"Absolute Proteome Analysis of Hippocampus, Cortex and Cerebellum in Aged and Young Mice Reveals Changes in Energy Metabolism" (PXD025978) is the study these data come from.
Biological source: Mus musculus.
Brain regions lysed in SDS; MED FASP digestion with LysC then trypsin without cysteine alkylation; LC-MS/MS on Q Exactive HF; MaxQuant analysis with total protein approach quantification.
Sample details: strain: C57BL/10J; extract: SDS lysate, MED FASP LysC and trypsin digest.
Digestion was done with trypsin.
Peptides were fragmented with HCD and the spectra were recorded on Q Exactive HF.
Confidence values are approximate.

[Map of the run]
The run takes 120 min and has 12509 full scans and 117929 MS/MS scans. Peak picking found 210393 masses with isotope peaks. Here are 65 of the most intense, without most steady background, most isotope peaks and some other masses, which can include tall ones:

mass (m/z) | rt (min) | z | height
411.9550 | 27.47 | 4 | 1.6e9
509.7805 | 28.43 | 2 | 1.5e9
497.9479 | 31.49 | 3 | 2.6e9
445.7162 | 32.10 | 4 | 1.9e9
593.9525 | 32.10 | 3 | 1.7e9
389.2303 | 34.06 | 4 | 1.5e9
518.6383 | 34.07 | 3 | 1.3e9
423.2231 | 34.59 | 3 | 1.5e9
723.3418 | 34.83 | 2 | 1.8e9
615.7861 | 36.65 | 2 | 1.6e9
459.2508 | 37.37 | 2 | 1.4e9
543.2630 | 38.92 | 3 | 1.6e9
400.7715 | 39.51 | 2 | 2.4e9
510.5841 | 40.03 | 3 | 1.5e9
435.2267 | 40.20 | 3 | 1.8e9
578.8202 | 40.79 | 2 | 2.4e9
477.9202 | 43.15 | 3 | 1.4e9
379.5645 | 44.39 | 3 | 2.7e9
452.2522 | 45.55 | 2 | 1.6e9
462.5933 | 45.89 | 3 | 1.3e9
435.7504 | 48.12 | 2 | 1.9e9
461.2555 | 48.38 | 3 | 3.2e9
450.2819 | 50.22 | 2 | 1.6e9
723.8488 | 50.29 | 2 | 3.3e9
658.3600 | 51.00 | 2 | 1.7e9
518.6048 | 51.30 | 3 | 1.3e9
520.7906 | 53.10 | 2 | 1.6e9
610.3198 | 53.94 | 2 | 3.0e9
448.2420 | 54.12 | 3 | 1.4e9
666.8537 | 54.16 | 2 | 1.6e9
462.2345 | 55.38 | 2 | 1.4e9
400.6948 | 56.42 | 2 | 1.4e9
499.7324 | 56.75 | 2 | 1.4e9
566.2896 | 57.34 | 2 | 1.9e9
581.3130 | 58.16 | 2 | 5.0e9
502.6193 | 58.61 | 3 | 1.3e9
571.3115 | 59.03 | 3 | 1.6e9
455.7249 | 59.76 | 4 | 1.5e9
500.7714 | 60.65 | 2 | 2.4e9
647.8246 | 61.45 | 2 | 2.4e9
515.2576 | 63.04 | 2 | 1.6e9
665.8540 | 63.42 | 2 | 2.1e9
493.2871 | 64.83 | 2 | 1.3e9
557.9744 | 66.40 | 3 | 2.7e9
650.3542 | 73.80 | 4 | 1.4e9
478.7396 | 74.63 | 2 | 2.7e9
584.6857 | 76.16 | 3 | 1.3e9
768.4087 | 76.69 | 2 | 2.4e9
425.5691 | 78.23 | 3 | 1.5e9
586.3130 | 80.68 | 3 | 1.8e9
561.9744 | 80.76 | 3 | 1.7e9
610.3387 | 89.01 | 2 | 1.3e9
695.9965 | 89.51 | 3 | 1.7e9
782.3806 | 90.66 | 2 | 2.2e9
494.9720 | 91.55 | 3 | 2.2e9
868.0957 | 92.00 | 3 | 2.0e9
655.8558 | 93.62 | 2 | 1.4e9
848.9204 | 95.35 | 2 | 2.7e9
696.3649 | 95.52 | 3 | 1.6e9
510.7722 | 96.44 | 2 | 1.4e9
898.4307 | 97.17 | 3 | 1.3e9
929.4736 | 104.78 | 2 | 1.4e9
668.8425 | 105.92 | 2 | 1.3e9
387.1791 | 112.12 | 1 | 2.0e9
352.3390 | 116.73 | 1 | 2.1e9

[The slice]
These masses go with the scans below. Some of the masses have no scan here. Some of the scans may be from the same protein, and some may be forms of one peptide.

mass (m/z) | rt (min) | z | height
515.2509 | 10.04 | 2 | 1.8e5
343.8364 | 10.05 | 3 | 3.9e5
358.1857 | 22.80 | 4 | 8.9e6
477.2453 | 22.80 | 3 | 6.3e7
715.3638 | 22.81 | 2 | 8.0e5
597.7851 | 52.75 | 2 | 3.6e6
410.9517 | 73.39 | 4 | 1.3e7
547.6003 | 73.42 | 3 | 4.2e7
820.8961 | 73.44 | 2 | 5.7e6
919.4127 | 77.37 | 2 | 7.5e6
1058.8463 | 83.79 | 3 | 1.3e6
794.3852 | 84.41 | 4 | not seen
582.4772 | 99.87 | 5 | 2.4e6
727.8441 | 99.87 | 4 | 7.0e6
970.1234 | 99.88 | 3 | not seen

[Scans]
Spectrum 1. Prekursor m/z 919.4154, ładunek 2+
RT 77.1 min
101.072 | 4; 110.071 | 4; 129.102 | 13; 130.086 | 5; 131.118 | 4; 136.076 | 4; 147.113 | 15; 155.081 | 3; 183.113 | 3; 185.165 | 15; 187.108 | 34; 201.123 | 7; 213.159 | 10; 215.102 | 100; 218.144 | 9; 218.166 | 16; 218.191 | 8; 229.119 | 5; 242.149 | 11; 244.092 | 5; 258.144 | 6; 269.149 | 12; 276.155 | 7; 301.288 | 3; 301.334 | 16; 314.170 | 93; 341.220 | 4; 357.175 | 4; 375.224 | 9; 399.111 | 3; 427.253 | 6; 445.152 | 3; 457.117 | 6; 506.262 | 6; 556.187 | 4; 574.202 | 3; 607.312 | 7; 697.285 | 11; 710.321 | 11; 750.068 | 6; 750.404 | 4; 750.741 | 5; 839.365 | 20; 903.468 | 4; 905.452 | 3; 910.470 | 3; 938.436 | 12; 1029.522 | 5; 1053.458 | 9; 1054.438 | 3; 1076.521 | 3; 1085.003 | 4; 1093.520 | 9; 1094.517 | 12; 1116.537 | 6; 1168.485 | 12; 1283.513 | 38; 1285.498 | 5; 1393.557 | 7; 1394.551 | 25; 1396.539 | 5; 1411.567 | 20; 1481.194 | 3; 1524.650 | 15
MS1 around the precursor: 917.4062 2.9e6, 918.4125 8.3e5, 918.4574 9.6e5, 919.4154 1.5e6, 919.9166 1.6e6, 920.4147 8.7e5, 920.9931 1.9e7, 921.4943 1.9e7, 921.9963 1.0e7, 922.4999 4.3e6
Ranking:
* DVVIQDDDVECTMVEK (99%)
Source protein: Protein kinase C beta type (Prkcb, P68404) (or a close relative)
Assignments: 101.072 (imm. Q), 129.102 (y1-H2O), 130.086 (y1-NH3), 147.113 (y1), 185.165 (internal VI-CO), 187.108 (a2), 201.123 (internal VE-CO), 213.159 (internal VI), 215.102 (b2), 229.119 (internal VE), 242.149 (internal IQ), 244.092 (internal QD), 258.144 (y2-H2O), 276.155 (y2), 314.170 (b3), 341.220 (internal VIQ), 357.175 (internal IQD), 375.224 (y3), 427.253 (b4), 506.262 (y4), 607.312 (y5), 697.285 (y12-H2O 2+), 710.321 (y6), 839.365 (y7), 938.436 (y8), 1053.458 (y9), 1168.485 (y10), 1283.513 (y11), 1393.557 (y12-H2O), 1394.551 (y12-NH3), 1411.567 (y12), 1524.650 (y13)

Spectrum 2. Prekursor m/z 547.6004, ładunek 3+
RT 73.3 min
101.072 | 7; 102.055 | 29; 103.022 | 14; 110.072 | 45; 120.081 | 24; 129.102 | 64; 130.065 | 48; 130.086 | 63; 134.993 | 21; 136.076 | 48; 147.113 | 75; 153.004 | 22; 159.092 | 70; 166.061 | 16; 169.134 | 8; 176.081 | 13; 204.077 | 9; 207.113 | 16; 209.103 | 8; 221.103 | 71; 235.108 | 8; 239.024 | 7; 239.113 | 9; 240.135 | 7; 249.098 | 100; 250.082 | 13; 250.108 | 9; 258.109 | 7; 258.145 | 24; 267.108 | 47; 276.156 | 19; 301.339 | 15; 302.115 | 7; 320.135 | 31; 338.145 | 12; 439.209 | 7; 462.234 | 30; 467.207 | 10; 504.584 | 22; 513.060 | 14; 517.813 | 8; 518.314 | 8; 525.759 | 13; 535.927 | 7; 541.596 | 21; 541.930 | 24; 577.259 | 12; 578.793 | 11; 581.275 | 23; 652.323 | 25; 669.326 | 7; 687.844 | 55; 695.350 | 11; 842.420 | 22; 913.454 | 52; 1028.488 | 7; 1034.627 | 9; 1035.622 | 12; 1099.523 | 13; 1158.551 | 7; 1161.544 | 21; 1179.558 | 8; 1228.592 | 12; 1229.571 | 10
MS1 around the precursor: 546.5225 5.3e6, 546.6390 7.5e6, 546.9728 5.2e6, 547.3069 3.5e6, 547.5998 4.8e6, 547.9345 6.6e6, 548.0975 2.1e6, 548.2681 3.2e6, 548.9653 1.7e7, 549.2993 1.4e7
Ranking:
* EHAFFRYIDWEK (99%)
Source protein: Protein kinase C beta type (Prkcb, P68404)
Assignments: 102.055 (a1), 110.072 (imm. H), 120.081 (imm. F), 129.102 (y1-H2O), 130.086 (y1-NH3), 136.076 (imm. Y), 147.113 (y1), 159.092 (imm. W), 209.103 (internal HA), 239.113 (a2), 249.098 (b2-H2O), 258.145 (y2-H2O), 267.108 (b2), 276.156 (y2), 302.115 (internal DW), 320.135 (b3-H2O), 338.145 (b3), 462.234 (y3), 467.207 (b4-H2O), 504.584 (y11 3+), 541.596 (precursor-H2O 3+), 541.930 (precursor-NH3 3+), 577.259 (y4), 578.793 (y8 2+), 581.275 (b9-H2O 2+), 652.323 (y9 2+), 687.844 (y10 2+), 1161.544 (b9-H2O), 1179.558 (b9)

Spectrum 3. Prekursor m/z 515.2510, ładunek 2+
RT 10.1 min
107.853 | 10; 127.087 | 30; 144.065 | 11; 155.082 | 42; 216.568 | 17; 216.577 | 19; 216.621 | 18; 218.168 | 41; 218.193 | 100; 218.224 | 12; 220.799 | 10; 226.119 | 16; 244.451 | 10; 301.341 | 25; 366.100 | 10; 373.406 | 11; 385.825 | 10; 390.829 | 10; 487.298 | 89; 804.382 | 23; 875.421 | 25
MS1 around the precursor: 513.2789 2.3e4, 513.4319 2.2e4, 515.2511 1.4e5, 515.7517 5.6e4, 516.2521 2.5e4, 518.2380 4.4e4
Ranking:
* GPASDDPRSK (90%)
Source protein: Protein kinase C beta type (Prkcb, P68404)
Assignments: 127.087 (a2), 155.082 (b2), 226.119 (b3), 487.298 (y4), 804.382 (y7), 875.421 (y8)

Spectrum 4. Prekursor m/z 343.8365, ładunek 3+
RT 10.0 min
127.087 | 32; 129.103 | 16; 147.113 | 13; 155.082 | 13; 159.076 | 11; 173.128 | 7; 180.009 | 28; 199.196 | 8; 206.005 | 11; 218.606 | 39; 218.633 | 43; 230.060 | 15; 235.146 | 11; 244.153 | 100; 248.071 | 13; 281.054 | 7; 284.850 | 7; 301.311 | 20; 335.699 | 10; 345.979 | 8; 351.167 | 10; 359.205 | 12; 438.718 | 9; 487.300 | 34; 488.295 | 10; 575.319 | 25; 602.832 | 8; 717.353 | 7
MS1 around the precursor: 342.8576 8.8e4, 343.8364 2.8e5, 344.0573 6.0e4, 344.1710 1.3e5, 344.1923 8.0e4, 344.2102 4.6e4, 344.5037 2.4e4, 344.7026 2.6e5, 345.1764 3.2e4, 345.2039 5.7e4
Ranking:
* GPASDDPRSK (90%)
Source protein: Protein kinase C beta type (Prkcb, P68404)
Assignments: 127.087 (a2), 129.103 (y1-H2O), 147.113 (y1), 155.082 (b2), 235.146 (y4-H2O 2+), 244.153 (y4 2+), 487.300 (y4), 717.353 (y6)

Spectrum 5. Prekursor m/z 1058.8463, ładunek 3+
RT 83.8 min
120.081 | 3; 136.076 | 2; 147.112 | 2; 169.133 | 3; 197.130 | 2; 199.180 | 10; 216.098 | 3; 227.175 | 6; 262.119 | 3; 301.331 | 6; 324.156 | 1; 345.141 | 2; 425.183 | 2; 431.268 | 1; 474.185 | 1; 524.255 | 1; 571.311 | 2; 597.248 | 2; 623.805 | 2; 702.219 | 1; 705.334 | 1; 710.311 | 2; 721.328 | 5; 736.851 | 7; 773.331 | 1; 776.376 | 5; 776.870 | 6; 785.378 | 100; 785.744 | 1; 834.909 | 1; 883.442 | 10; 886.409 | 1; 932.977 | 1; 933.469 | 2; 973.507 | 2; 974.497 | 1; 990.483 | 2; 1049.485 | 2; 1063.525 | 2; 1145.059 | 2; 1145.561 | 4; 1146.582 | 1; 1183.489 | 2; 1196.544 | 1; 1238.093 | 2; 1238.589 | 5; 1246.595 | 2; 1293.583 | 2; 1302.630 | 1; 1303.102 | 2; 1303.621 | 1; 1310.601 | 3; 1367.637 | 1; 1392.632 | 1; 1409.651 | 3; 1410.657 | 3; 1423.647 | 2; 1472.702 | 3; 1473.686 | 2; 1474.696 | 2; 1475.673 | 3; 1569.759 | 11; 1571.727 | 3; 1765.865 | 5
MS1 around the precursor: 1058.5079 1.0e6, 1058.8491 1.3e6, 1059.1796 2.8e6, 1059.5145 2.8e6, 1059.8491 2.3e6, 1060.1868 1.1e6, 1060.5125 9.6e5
Ranking:
* LLSQEEGEYFNVPVPPEGSEGNEELRQK (99%)
Source protein: Protein kinase C beta type (Prkcb, P68404)
Assignments: 120.081 (imm. F), 136.076 (imm. Y), 147.112 (y1), 169.133 (internal VP-CO), 197.130 (internal VP), 199.180 (a2), 216.098 (internal SQ), 227.175 (b2), 262.119 (internal FN), 324.156 (internal PPE), 345.141 (internal SQE), 425.183 (internal YFN), 431.268 (y3), 474.185 (internal SQEE), 571.311 (b5), 597.248 (internal PPEGSE), 623.805 (y11 2+), 736.851 (y13 2+), 776.376 (y14-H2O 2+), 776.870 (y14-NH3 2+), 785.378 (y14 2+), 834.909 (y15 2+), 883.442 (y16 2+), 886.409 (b8), 932.977 (y17 2+), 973.507 (y8), 1049.485 (b9), 1063.525 (y19 2+), 1145.059 (y20 2+), 1145.561 (y20 2+ M+1), 1196.544 (b10), 1238.093 (y22 2+), 1238.589 (y22 2+ M+1), 1246.595 (y11), 1293.583 (b11-NH3), 1302.630 (y23 2+), 1310.601 (b11), 1392.632 (b12-NH3), 1409.651 (b12), 1410.657 (b12 M+1), 1472.702 (y13), 1474.696 (y26 2+), 1569.759 (y14), 1765.865 (y16)

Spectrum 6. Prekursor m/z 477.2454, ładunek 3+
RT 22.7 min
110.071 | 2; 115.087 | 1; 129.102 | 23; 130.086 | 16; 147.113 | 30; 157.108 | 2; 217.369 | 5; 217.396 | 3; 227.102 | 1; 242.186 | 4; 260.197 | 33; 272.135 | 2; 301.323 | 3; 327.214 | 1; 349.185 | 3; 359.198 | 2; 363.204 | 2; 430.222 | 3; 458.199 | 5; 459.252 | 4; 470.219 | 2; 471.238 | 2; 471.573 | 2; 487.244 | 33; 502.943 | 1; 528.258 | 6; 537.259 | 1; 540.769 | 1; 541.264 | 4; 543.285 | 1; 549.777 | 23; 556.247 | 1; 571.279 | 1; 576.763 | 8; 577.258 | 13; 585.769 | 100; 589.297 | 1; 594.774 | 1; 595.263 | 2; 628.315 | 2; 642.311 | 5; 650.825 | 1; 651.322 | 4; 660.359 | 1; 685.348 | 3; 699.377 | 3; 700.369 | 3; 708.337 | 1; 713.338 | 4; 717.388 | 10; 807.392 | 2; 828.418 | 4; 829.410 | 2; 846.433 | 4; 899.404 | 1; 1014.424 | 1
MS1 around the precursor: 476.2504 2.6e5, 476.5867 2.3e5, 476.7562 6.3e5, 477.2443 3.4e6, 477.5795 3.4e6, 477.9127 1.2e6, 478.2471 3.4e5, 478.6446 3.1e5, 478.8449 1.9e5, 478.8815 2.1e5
Ranking:
* RLGCGPEGERDIK (99%)
Source protein: Protein kinase C beta type (Prkcb, P68404)
Assignments: 129.102 (y1-H2O), 130.086 (y1-NH3), 147.113 (y1), 227.102 (internal PE), 242.186 (y2-H2O), 260.197 (y2), 272.135 (internal RD), 327.214 (b3), 359.198 (y6 2+), 430.222 (b4), 458.199 (internal GERD), 459.252 (a5), 470.219 (b5-NH3), 471.238 (precursor-H2O 3+), 471.573 (precursor-NH3 3+), 487.244 (b5), 528.258 (b10 2+), 576.763 (b11-H2O 2+), 577.258 (b11-NH3 2+), 585.769 (b11 2+), 642.311 (b12 2+), 685.348 (a7), 699.377 (y6-H2O), 700.369 (y6-NH3), 713.338 (b7), 717.388 (y6), 828.418 (y7-H2O), 829.410 (y7-NH3), 846.433 (y7), 899.404 (b9)

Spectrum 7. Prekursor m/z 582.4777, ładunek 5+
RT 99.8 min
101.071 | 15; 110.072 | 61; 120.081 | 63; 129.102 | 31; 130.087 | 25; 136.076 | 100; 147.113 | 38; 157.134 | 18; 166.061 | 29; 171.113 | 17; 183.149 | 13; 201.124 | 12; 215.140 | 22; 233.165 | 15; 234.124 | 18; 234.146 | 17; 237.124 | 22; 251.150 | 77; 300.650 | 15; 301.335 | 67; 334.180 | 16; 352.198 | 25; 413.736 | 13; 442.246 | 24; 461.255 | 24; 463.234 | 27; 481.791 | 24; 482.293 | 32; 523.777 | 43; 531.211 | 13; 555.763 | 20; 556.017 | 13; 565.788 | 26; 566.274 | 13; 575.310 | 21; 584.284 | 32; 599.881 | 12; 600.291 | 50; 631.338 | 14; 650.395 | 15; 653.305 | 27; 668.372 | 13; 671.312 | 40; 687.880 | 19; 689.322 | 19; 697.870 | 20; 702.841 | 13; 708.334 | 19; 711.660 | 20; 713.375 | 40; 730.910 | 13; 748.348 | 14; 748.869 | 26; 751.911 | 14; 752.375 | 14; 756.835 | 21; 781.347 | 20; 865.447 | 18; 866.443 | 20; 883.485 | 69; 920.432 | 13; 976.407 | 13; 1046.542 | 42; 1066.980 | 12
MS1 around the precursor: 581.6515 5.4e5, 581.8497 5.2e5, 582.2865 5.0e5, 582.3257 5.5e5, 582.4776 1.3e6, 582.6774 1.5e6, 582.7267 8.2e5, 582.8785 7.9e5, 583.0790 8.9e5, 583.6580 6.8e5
Ranking:
* IHTYSSPTFCDHCGSLLYGLIHQGMK (90%)
Source protein: Protein kinase C beta type (Prkcb, P68404)
Assignments: 101.071 (imm. Q), 110.072 (imm. H), 120.081 (imm. F), 129.102 (y1-H2O), 130.087 (y1-NH3), 136.076 (imm. Y), 147.113 (y1), 171.113 (internal GL), 201.124 (internal SL), 251.150 (b2), 300.650 (y5 2+), 352.198 (b3), 413.736 (y7 2+), 442.246 (y8 2+), 463.234 (y4), 523.777 (y9 2+), 584.284 (b5-H2O), 600.291 (y5), 671.312 (b6-H2O), 689.322 (b6), 708.334 (y19 3+), 713.375 (y6), 883.485 (y8), 1046.542 (y9)

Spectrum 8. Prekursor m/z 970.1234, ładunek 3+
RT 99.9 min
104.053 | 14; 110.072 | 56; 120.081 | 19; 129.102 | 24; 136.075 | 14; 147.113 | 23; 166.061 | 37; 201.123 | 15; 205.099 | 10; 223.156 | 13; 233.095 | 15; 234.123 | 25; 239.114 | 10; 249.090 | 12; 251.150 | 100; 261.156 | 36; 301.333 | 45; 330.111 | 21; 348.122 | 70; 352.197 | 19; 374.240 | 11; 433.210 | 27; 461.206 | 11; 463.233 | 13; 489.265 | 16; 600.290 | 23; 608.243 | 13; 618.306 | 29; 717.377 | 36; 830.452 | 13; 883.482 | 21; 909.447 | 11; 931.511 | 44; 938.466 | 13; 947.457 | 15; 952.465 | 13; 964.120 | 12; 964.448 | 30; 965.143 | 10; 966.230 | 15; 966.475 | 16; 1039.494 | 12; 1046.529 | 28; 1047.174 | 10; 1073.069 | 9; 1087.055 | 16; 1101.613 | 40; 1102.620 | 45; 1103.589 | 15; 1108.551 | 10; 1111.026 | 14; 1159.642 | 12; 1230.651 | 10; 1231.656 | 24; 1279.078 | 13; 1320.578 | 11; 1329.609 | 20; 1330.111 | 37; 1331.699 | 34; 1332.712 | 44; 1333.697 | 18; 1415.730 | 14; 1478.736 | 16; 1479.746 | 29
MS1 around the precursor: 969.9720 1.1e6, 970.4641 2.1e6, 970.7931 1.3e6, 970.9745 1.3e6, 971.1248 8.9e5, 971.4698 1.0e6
Same neutral mass as scan 7, in a different charge state and at about the same time. The peaks in common include that scan's b2, b3, y1, y4, y5 and y8.
Ranking:
* IHTYSSPTFCDHCGSLLYGLIHQGMK (90%)
Source protein: Protein kinase C beta type (Prkcb, P68404)
Assignments: 104.053 (imm. M), 110.072 (imm. H), 120.081 (imm. F), 129.102 (y1-H2O), 136.075 (imm. Y), 147.113 (y1), 223.156 (a2), 251.150 (b2), 352.197 (b3), 433.210 (internal SPTF), 463.233 (y4), 600.290 (y5), 883.482 (y8), 964.120 (precursor-H2O 3+), 964.448 (precursor-NH3 3+), 1279.078 (y23 2+), 1329.609 (y24 2+), 1330.111 (y24 2+ M+1)
Likely co-fragmented peptide: MTDIM[Oxidation]TEGITIVEDINK (2+), giving 233.095 (b2), 261.156 (y2), 348.122 (b3), 374.240 (y3), 461.206 (b4), 489.265 (y4), 608.243 (b5), 618.306 (y5), 717.377 (y6), 931.511 (y8), 1101.613 (y10), 1230.651 (y11), 1331.699 (y12), 1478.736 (y13)

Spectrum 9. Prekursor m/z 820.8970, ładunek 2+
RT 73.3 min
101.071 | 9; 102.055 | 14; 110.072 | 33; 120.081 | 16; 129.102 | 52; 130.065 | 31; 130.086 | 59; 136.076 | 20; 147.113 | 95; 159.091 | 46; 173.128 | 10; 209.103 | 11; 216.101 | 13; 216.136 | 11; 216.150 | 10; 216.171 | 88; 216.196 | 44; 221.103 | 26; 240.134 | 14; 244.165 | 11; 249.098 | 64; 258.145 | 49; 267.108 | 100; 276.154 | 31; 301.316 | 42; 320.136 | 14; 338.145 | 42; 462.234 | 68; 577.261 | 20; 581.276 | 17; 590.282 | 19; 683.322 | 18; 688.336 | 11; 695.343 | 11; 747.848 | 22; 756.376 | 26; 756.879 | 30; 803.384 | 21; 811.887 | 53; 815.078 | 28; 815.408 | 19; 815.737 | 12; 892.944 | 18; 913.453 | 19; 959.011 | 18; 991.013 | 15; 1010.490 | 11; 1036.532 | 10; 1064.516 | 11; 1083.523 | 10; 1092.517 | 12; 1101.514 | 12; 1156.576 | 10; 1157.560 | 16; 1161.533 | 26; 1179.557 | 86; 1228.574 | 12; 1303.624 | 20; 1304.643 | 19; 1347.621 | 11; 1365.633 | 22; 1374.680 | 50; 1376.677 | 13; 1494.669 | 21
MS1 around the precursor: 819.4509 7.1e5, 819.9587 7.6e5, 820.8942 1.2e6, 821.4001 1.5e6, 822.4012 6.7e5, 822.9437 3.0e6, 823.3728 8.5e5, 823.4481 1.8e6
Same neutral mass as scan 2, at another charge and at about the same time. The peaks in common include that scan's b2, b3, b9, y1, y2, y3 and y4.
Ranking:
* EHAFFRYIDWEK (99%)
Source protein: Protein kinase C beta type (Prkcb, P68404)
Assignments: 102.055 (a1), 110.072 (imm. H), 120.081 (imm. F), 129.102 (y1-H2O), 130.086 (y1-NH3), 136.076 (imm. Y), 147.113 (y1), 159.091 (imm. W), 209.103 (internal HA), 249.098 (b2-H2O), 258.145 (y2-H2O), 267.108 (b2), 276.154 (y2), 320.136 (b3-H2O), 338.145 (b3), 462.234 (y3), 577.261 (y4), 581.276 (b9-H2O 2+), 590.282 (b9 2+), 683.322 (b10 2+), 747.848 (b11 2+), 756.376 (y11 2+), 756.879 (y11 2+ M+1), 811.887 (precursor-H2O 2+), 1156.576 (y8), 1161.533 (b9-H2O), 1179.557 (b9), 1347.621 (b10-H2O), 1365.633 (b10), 1374.680 (y10), 1494.669 (b11)

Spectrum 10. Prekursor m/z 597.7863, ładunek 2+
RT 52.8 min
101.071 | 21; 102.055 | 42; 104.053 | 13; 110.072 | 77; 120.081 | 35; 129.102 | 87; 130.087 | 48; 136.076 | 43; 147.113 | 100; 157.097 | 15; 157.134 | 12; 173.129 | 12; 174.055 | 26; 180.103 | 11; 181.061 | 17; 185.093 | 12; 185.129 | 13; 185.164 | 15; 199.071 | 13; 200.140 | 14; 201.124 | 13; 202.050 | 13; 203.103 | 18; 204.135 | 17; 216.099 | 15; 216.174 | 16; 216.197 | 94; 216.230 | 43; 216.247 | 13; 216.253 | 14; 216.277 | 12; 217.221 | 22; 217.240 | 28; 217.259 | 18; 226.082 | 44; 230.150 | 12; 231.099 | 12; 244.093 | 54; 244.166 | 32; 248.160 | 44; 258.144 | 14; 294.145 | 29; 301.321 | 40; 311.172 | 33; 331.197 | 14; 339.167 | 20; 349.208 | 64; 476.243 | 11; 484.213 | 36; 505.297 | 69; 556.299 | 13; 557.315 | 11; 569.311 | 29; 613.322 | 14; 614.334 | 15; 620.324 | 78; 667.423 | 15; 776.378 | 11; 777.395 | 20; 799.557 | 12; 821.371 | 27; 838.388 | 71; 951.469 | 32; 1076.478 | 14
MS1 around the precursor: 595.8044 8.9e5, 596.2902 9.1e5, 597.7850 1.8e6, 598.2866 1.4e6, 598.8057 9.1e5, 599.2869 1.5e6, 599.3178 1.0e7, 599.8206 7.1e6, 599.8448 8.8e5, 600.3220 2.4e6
Ranking:
* ENIW[Dioxidation]DGVTTK (90%)
Source protein: Protein kinase C beta type (Prkcb, P68404)
Assignments: 102.055 (a1), 129.102 (y1-H2O), 130.087 (y1-NH3), 147.113 (y1), 157.097 (internal GV), 173.129 (internal VT-CO), 185.093 (internal TT-H2O), 201.124 (internal VT), 203.103 (internal TT), 216.099 (a2), 226.082 (b2-H2O), 230.150 (y2-H2O), 244.093 (b2), 248.160 (y2), 258.144 (internal GVT), 331.197 (y3-H2O), 339.167 (b3-H2O), 349.208 (y3), 476.243 (y8 2+), 505.297 (y5), 620.324 (y6), 821.371 (y7-NH3), 838.388 (y7), 951.469 (y8)

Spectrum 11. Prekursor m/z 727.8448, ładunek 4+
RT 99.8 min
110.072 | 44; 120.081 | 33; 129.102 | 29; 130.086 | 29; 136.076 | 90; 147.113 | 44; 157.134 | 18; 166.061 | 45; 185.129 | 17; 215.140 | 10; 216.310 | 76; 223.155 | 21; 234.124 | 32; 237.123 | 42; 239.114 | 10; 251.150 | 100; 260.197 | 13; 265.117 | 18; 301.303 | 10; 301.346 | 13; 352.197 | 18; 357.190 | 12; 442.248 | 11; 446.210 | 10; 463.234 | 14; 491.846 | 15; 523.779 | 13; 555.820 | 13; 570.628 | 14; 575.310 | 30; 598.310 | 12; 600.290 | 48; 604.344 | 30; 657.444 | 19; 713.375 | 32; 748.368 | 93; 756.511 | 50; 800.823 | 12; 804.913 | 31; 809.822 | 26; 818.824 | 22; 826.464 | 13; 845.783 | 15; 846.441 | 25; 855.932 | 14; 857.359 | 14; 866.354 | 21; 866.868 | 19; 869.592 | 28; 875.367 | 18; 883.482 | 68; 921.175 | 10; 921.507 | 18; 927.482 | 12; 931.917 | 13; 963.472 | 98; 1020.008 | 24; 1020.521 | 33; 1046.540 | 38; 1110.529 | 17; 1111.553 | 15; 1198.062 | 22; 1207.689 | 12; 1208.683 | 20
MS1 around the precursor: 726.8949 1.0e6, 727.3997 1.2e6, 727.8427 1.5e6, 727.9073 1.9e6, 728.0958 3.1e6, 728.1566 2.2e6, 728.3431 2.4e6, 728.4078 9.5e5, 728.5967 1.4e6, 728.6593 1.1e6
Same neutral mass as scan 8, in a different charge state and at about the same time. Recurring here: that scan's b2, b3, y1, y4, y5 and y8.
Ranking:
* IHTYSSPTFCDHCGSLLYGLIHQGMK (90%)
Source protein: Protein kinase C beta type (Prkcb, P68404)
Assignments: 110.072 (imm. H), 120.081 (imm. F), 129.102 (y1-H2O), 130.086 (y1-NH3), 136.076 (imm. Y), 147.113 (y1), 223.155 (a2), 237.123 (internal TY-CO), 239.114 (internal HT), 251.150 (b2), 265.117 (internal TY), 352.197 (b3), 357.190 (y6 2+), 442.248 (y8 2+), 446.210 (y4-NH3), 463.234 (y4), 523.779 (y9 2+), 600.290 (y5), 713.375 (y6), 809.822 (b15-H2O 2+), 818.824 (b15 2+), 826.464 (y7), 866.354 (b16-H2O 2+), 875.367 (b16 2+), 883.482 (y8), 931.917 (b17 2+), 1046.540 (y9), 1110.529 (y20 2+)

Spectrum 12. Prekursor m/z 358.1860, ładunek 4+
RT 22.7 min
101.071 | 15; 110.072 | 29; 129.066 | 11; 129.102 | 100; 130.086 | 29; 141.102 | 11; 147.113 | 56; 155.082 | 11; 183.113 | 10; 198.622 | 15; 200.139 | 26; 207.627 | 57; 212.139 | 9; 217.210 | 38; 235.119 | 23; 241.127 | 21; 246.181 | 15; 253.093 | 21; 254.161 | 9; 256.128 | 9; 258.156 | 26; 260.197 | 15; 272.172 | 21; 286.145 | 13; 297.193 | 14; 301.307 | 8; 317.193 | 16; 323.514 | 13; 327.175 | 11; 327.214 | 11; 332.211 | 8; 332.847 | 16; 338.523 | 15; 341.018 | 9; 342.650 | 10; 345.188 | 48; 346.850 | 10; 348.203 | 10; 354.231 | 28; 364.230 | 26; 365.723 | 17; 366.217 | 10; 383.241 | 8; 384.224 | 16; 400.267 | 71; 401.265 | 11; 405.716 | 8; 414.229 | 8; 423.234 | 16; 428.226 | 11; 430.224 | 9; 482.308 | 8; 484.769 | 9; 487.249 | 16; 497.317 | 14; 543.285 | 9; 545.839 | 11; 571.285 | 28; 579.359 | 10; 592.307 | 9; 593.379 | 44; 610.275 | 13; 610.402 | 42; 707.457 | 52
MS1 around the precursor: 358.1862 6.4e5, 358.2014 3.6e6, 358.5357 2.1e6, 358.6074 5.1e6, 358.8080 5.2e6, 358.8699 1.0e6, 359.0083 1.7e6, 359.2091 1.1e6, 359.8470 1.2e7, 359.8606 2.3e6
Same neutral mass as scan 6, in a different charge state and at about the same time. Recurring here: that scan's b3, b4, b5, y1 and y2.
Ranking:
* RLGCGPEGERDIK (90%)
Source protein: Protein kinase C beta type (Prkcb, P68404)
Assignments: 129.102 (y1-H2O), 130.086 (y1-NH3), 147.113 (y1), 235.119 (b5-H2O 2+), 260.197 (y2), 327.214 (b3), 430.224 (b4), 487.249 (b5)

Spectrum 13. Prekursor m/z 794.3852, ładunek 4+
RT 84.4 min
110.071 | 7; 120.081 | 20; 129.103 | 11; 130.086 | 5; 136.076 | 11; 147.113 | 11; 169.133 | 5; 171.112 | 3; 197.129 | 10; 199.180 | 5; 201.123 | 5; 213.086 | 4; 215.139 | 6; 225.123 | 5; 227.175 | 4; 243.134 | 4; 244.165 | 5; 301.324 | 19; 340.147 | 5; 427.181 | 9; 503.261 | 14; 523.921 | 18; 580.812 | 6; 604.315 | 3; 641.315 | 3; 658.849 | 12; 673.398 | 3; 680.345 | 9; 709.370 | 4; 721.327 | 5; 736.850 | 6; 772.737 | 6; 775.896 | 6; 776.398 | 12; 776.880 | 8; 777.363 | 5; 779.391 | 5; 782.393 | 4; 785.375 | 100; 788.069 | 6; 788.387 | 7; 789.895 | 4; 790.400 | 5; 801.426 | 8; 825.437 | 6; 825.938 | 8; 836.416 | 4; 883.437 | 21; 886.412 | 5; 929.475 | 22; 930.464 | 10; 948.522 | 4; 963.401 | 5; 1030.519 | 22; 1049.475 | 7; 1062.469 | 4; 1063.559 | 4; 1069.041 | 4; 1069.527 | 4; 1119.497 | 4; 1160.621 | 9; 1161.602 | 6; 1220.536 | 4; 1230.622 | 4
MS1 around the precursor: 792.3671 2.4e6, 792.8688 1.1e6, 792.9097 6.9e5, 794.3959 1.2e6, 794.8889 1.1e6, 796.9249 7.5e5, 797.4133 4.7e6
The same neutral mass as scan 5, at another charge. Recurring here: that scan's b2, b8, b9, y1, y13 2+, y14 2+ and y16 2+.
Ranking:
* LLSQEEGEYFNVPVPPEGSEGNEELRQK (90%)
Source protein: Protein kinase C beta type (Prkcb, P68404)
Assignments: 120.081 (imm. F), 129.103 (y1-H2O), 130.086 (y1-NH3), 136.076 (imm. Y), 147.113 (y1), 169.133 (internal VP-CO), 197.129 (internal VP), 199.180 (a2), 201.123 (internal LS), 215.139 (internal EL-CO), 225.123 (internal EL-H2O), 227.175 (b2), 243.134 (internal EL), 523.921 (y14 3+), 673.398 (y5), 736.850 (y13 2+), 785.375 (y14 2+), 883.437 (y16 2+), 886.412 (b8), 1049.475 (b9)

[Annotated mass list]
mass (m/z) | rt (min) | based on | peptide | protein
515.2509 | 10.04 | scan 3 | GPASDDPRSK | Prkcb
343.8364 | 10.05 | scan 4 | GPASDDPRSK | Prkcb
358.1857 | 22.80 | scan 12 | RLGCGPEGERDIK | Prkcb
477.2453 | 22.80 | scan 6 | RLGCGPEGERDIK | Prkcb
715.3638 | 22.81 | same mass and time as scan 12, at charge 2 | RLGCGPEGERDIK | Prkcb
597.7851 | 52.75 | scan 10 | ENIW[Dioxidation]DGVTTK | Prkcb
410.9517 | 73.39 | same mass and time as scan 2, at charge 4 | EHAFFRYIDWEK | Prkcb
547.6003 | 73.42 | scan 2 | EHAFFRYIDWEK | Prkcb
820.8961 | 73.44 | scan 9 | EHAFFRYIDWEK | Prkcb
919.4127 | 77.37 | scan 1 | DVVIQDDDVECTMVEK | Prkcb (or a close relative)
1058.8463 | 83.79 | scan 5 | LLSQEEGEYFNVPVPPEGSEGNEELRQK | Prkcb
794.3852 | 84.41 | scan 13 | LLSQEEGEYFNVPVPPEGSEGNEELRQK | Prkcb
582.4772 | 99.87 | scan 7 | IHTYSSPTFCDHCGSLLYGLIHQGMK | Prkcb
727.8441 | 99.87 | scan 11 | IHTYSSPTFCDHCGSLLYGLIHQGMK | Prkcb
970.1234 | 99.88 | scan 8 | IHTYSSPTFCDHCGSLLYGLIHQGMK | Prkcb

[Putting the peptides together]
- Scans 1, 2, 3, 4, 5, 6, 7, 8, 9, 10, 11, 12 and 13: 7 peptides of Protein kinase C beta type (Prkcb, P68404). These scans cover residues 92-101, 106-131, 277-304, 376-391, 490-499 and 583-607 of its 671 residues. 1 of the peptides could also come from a close relative.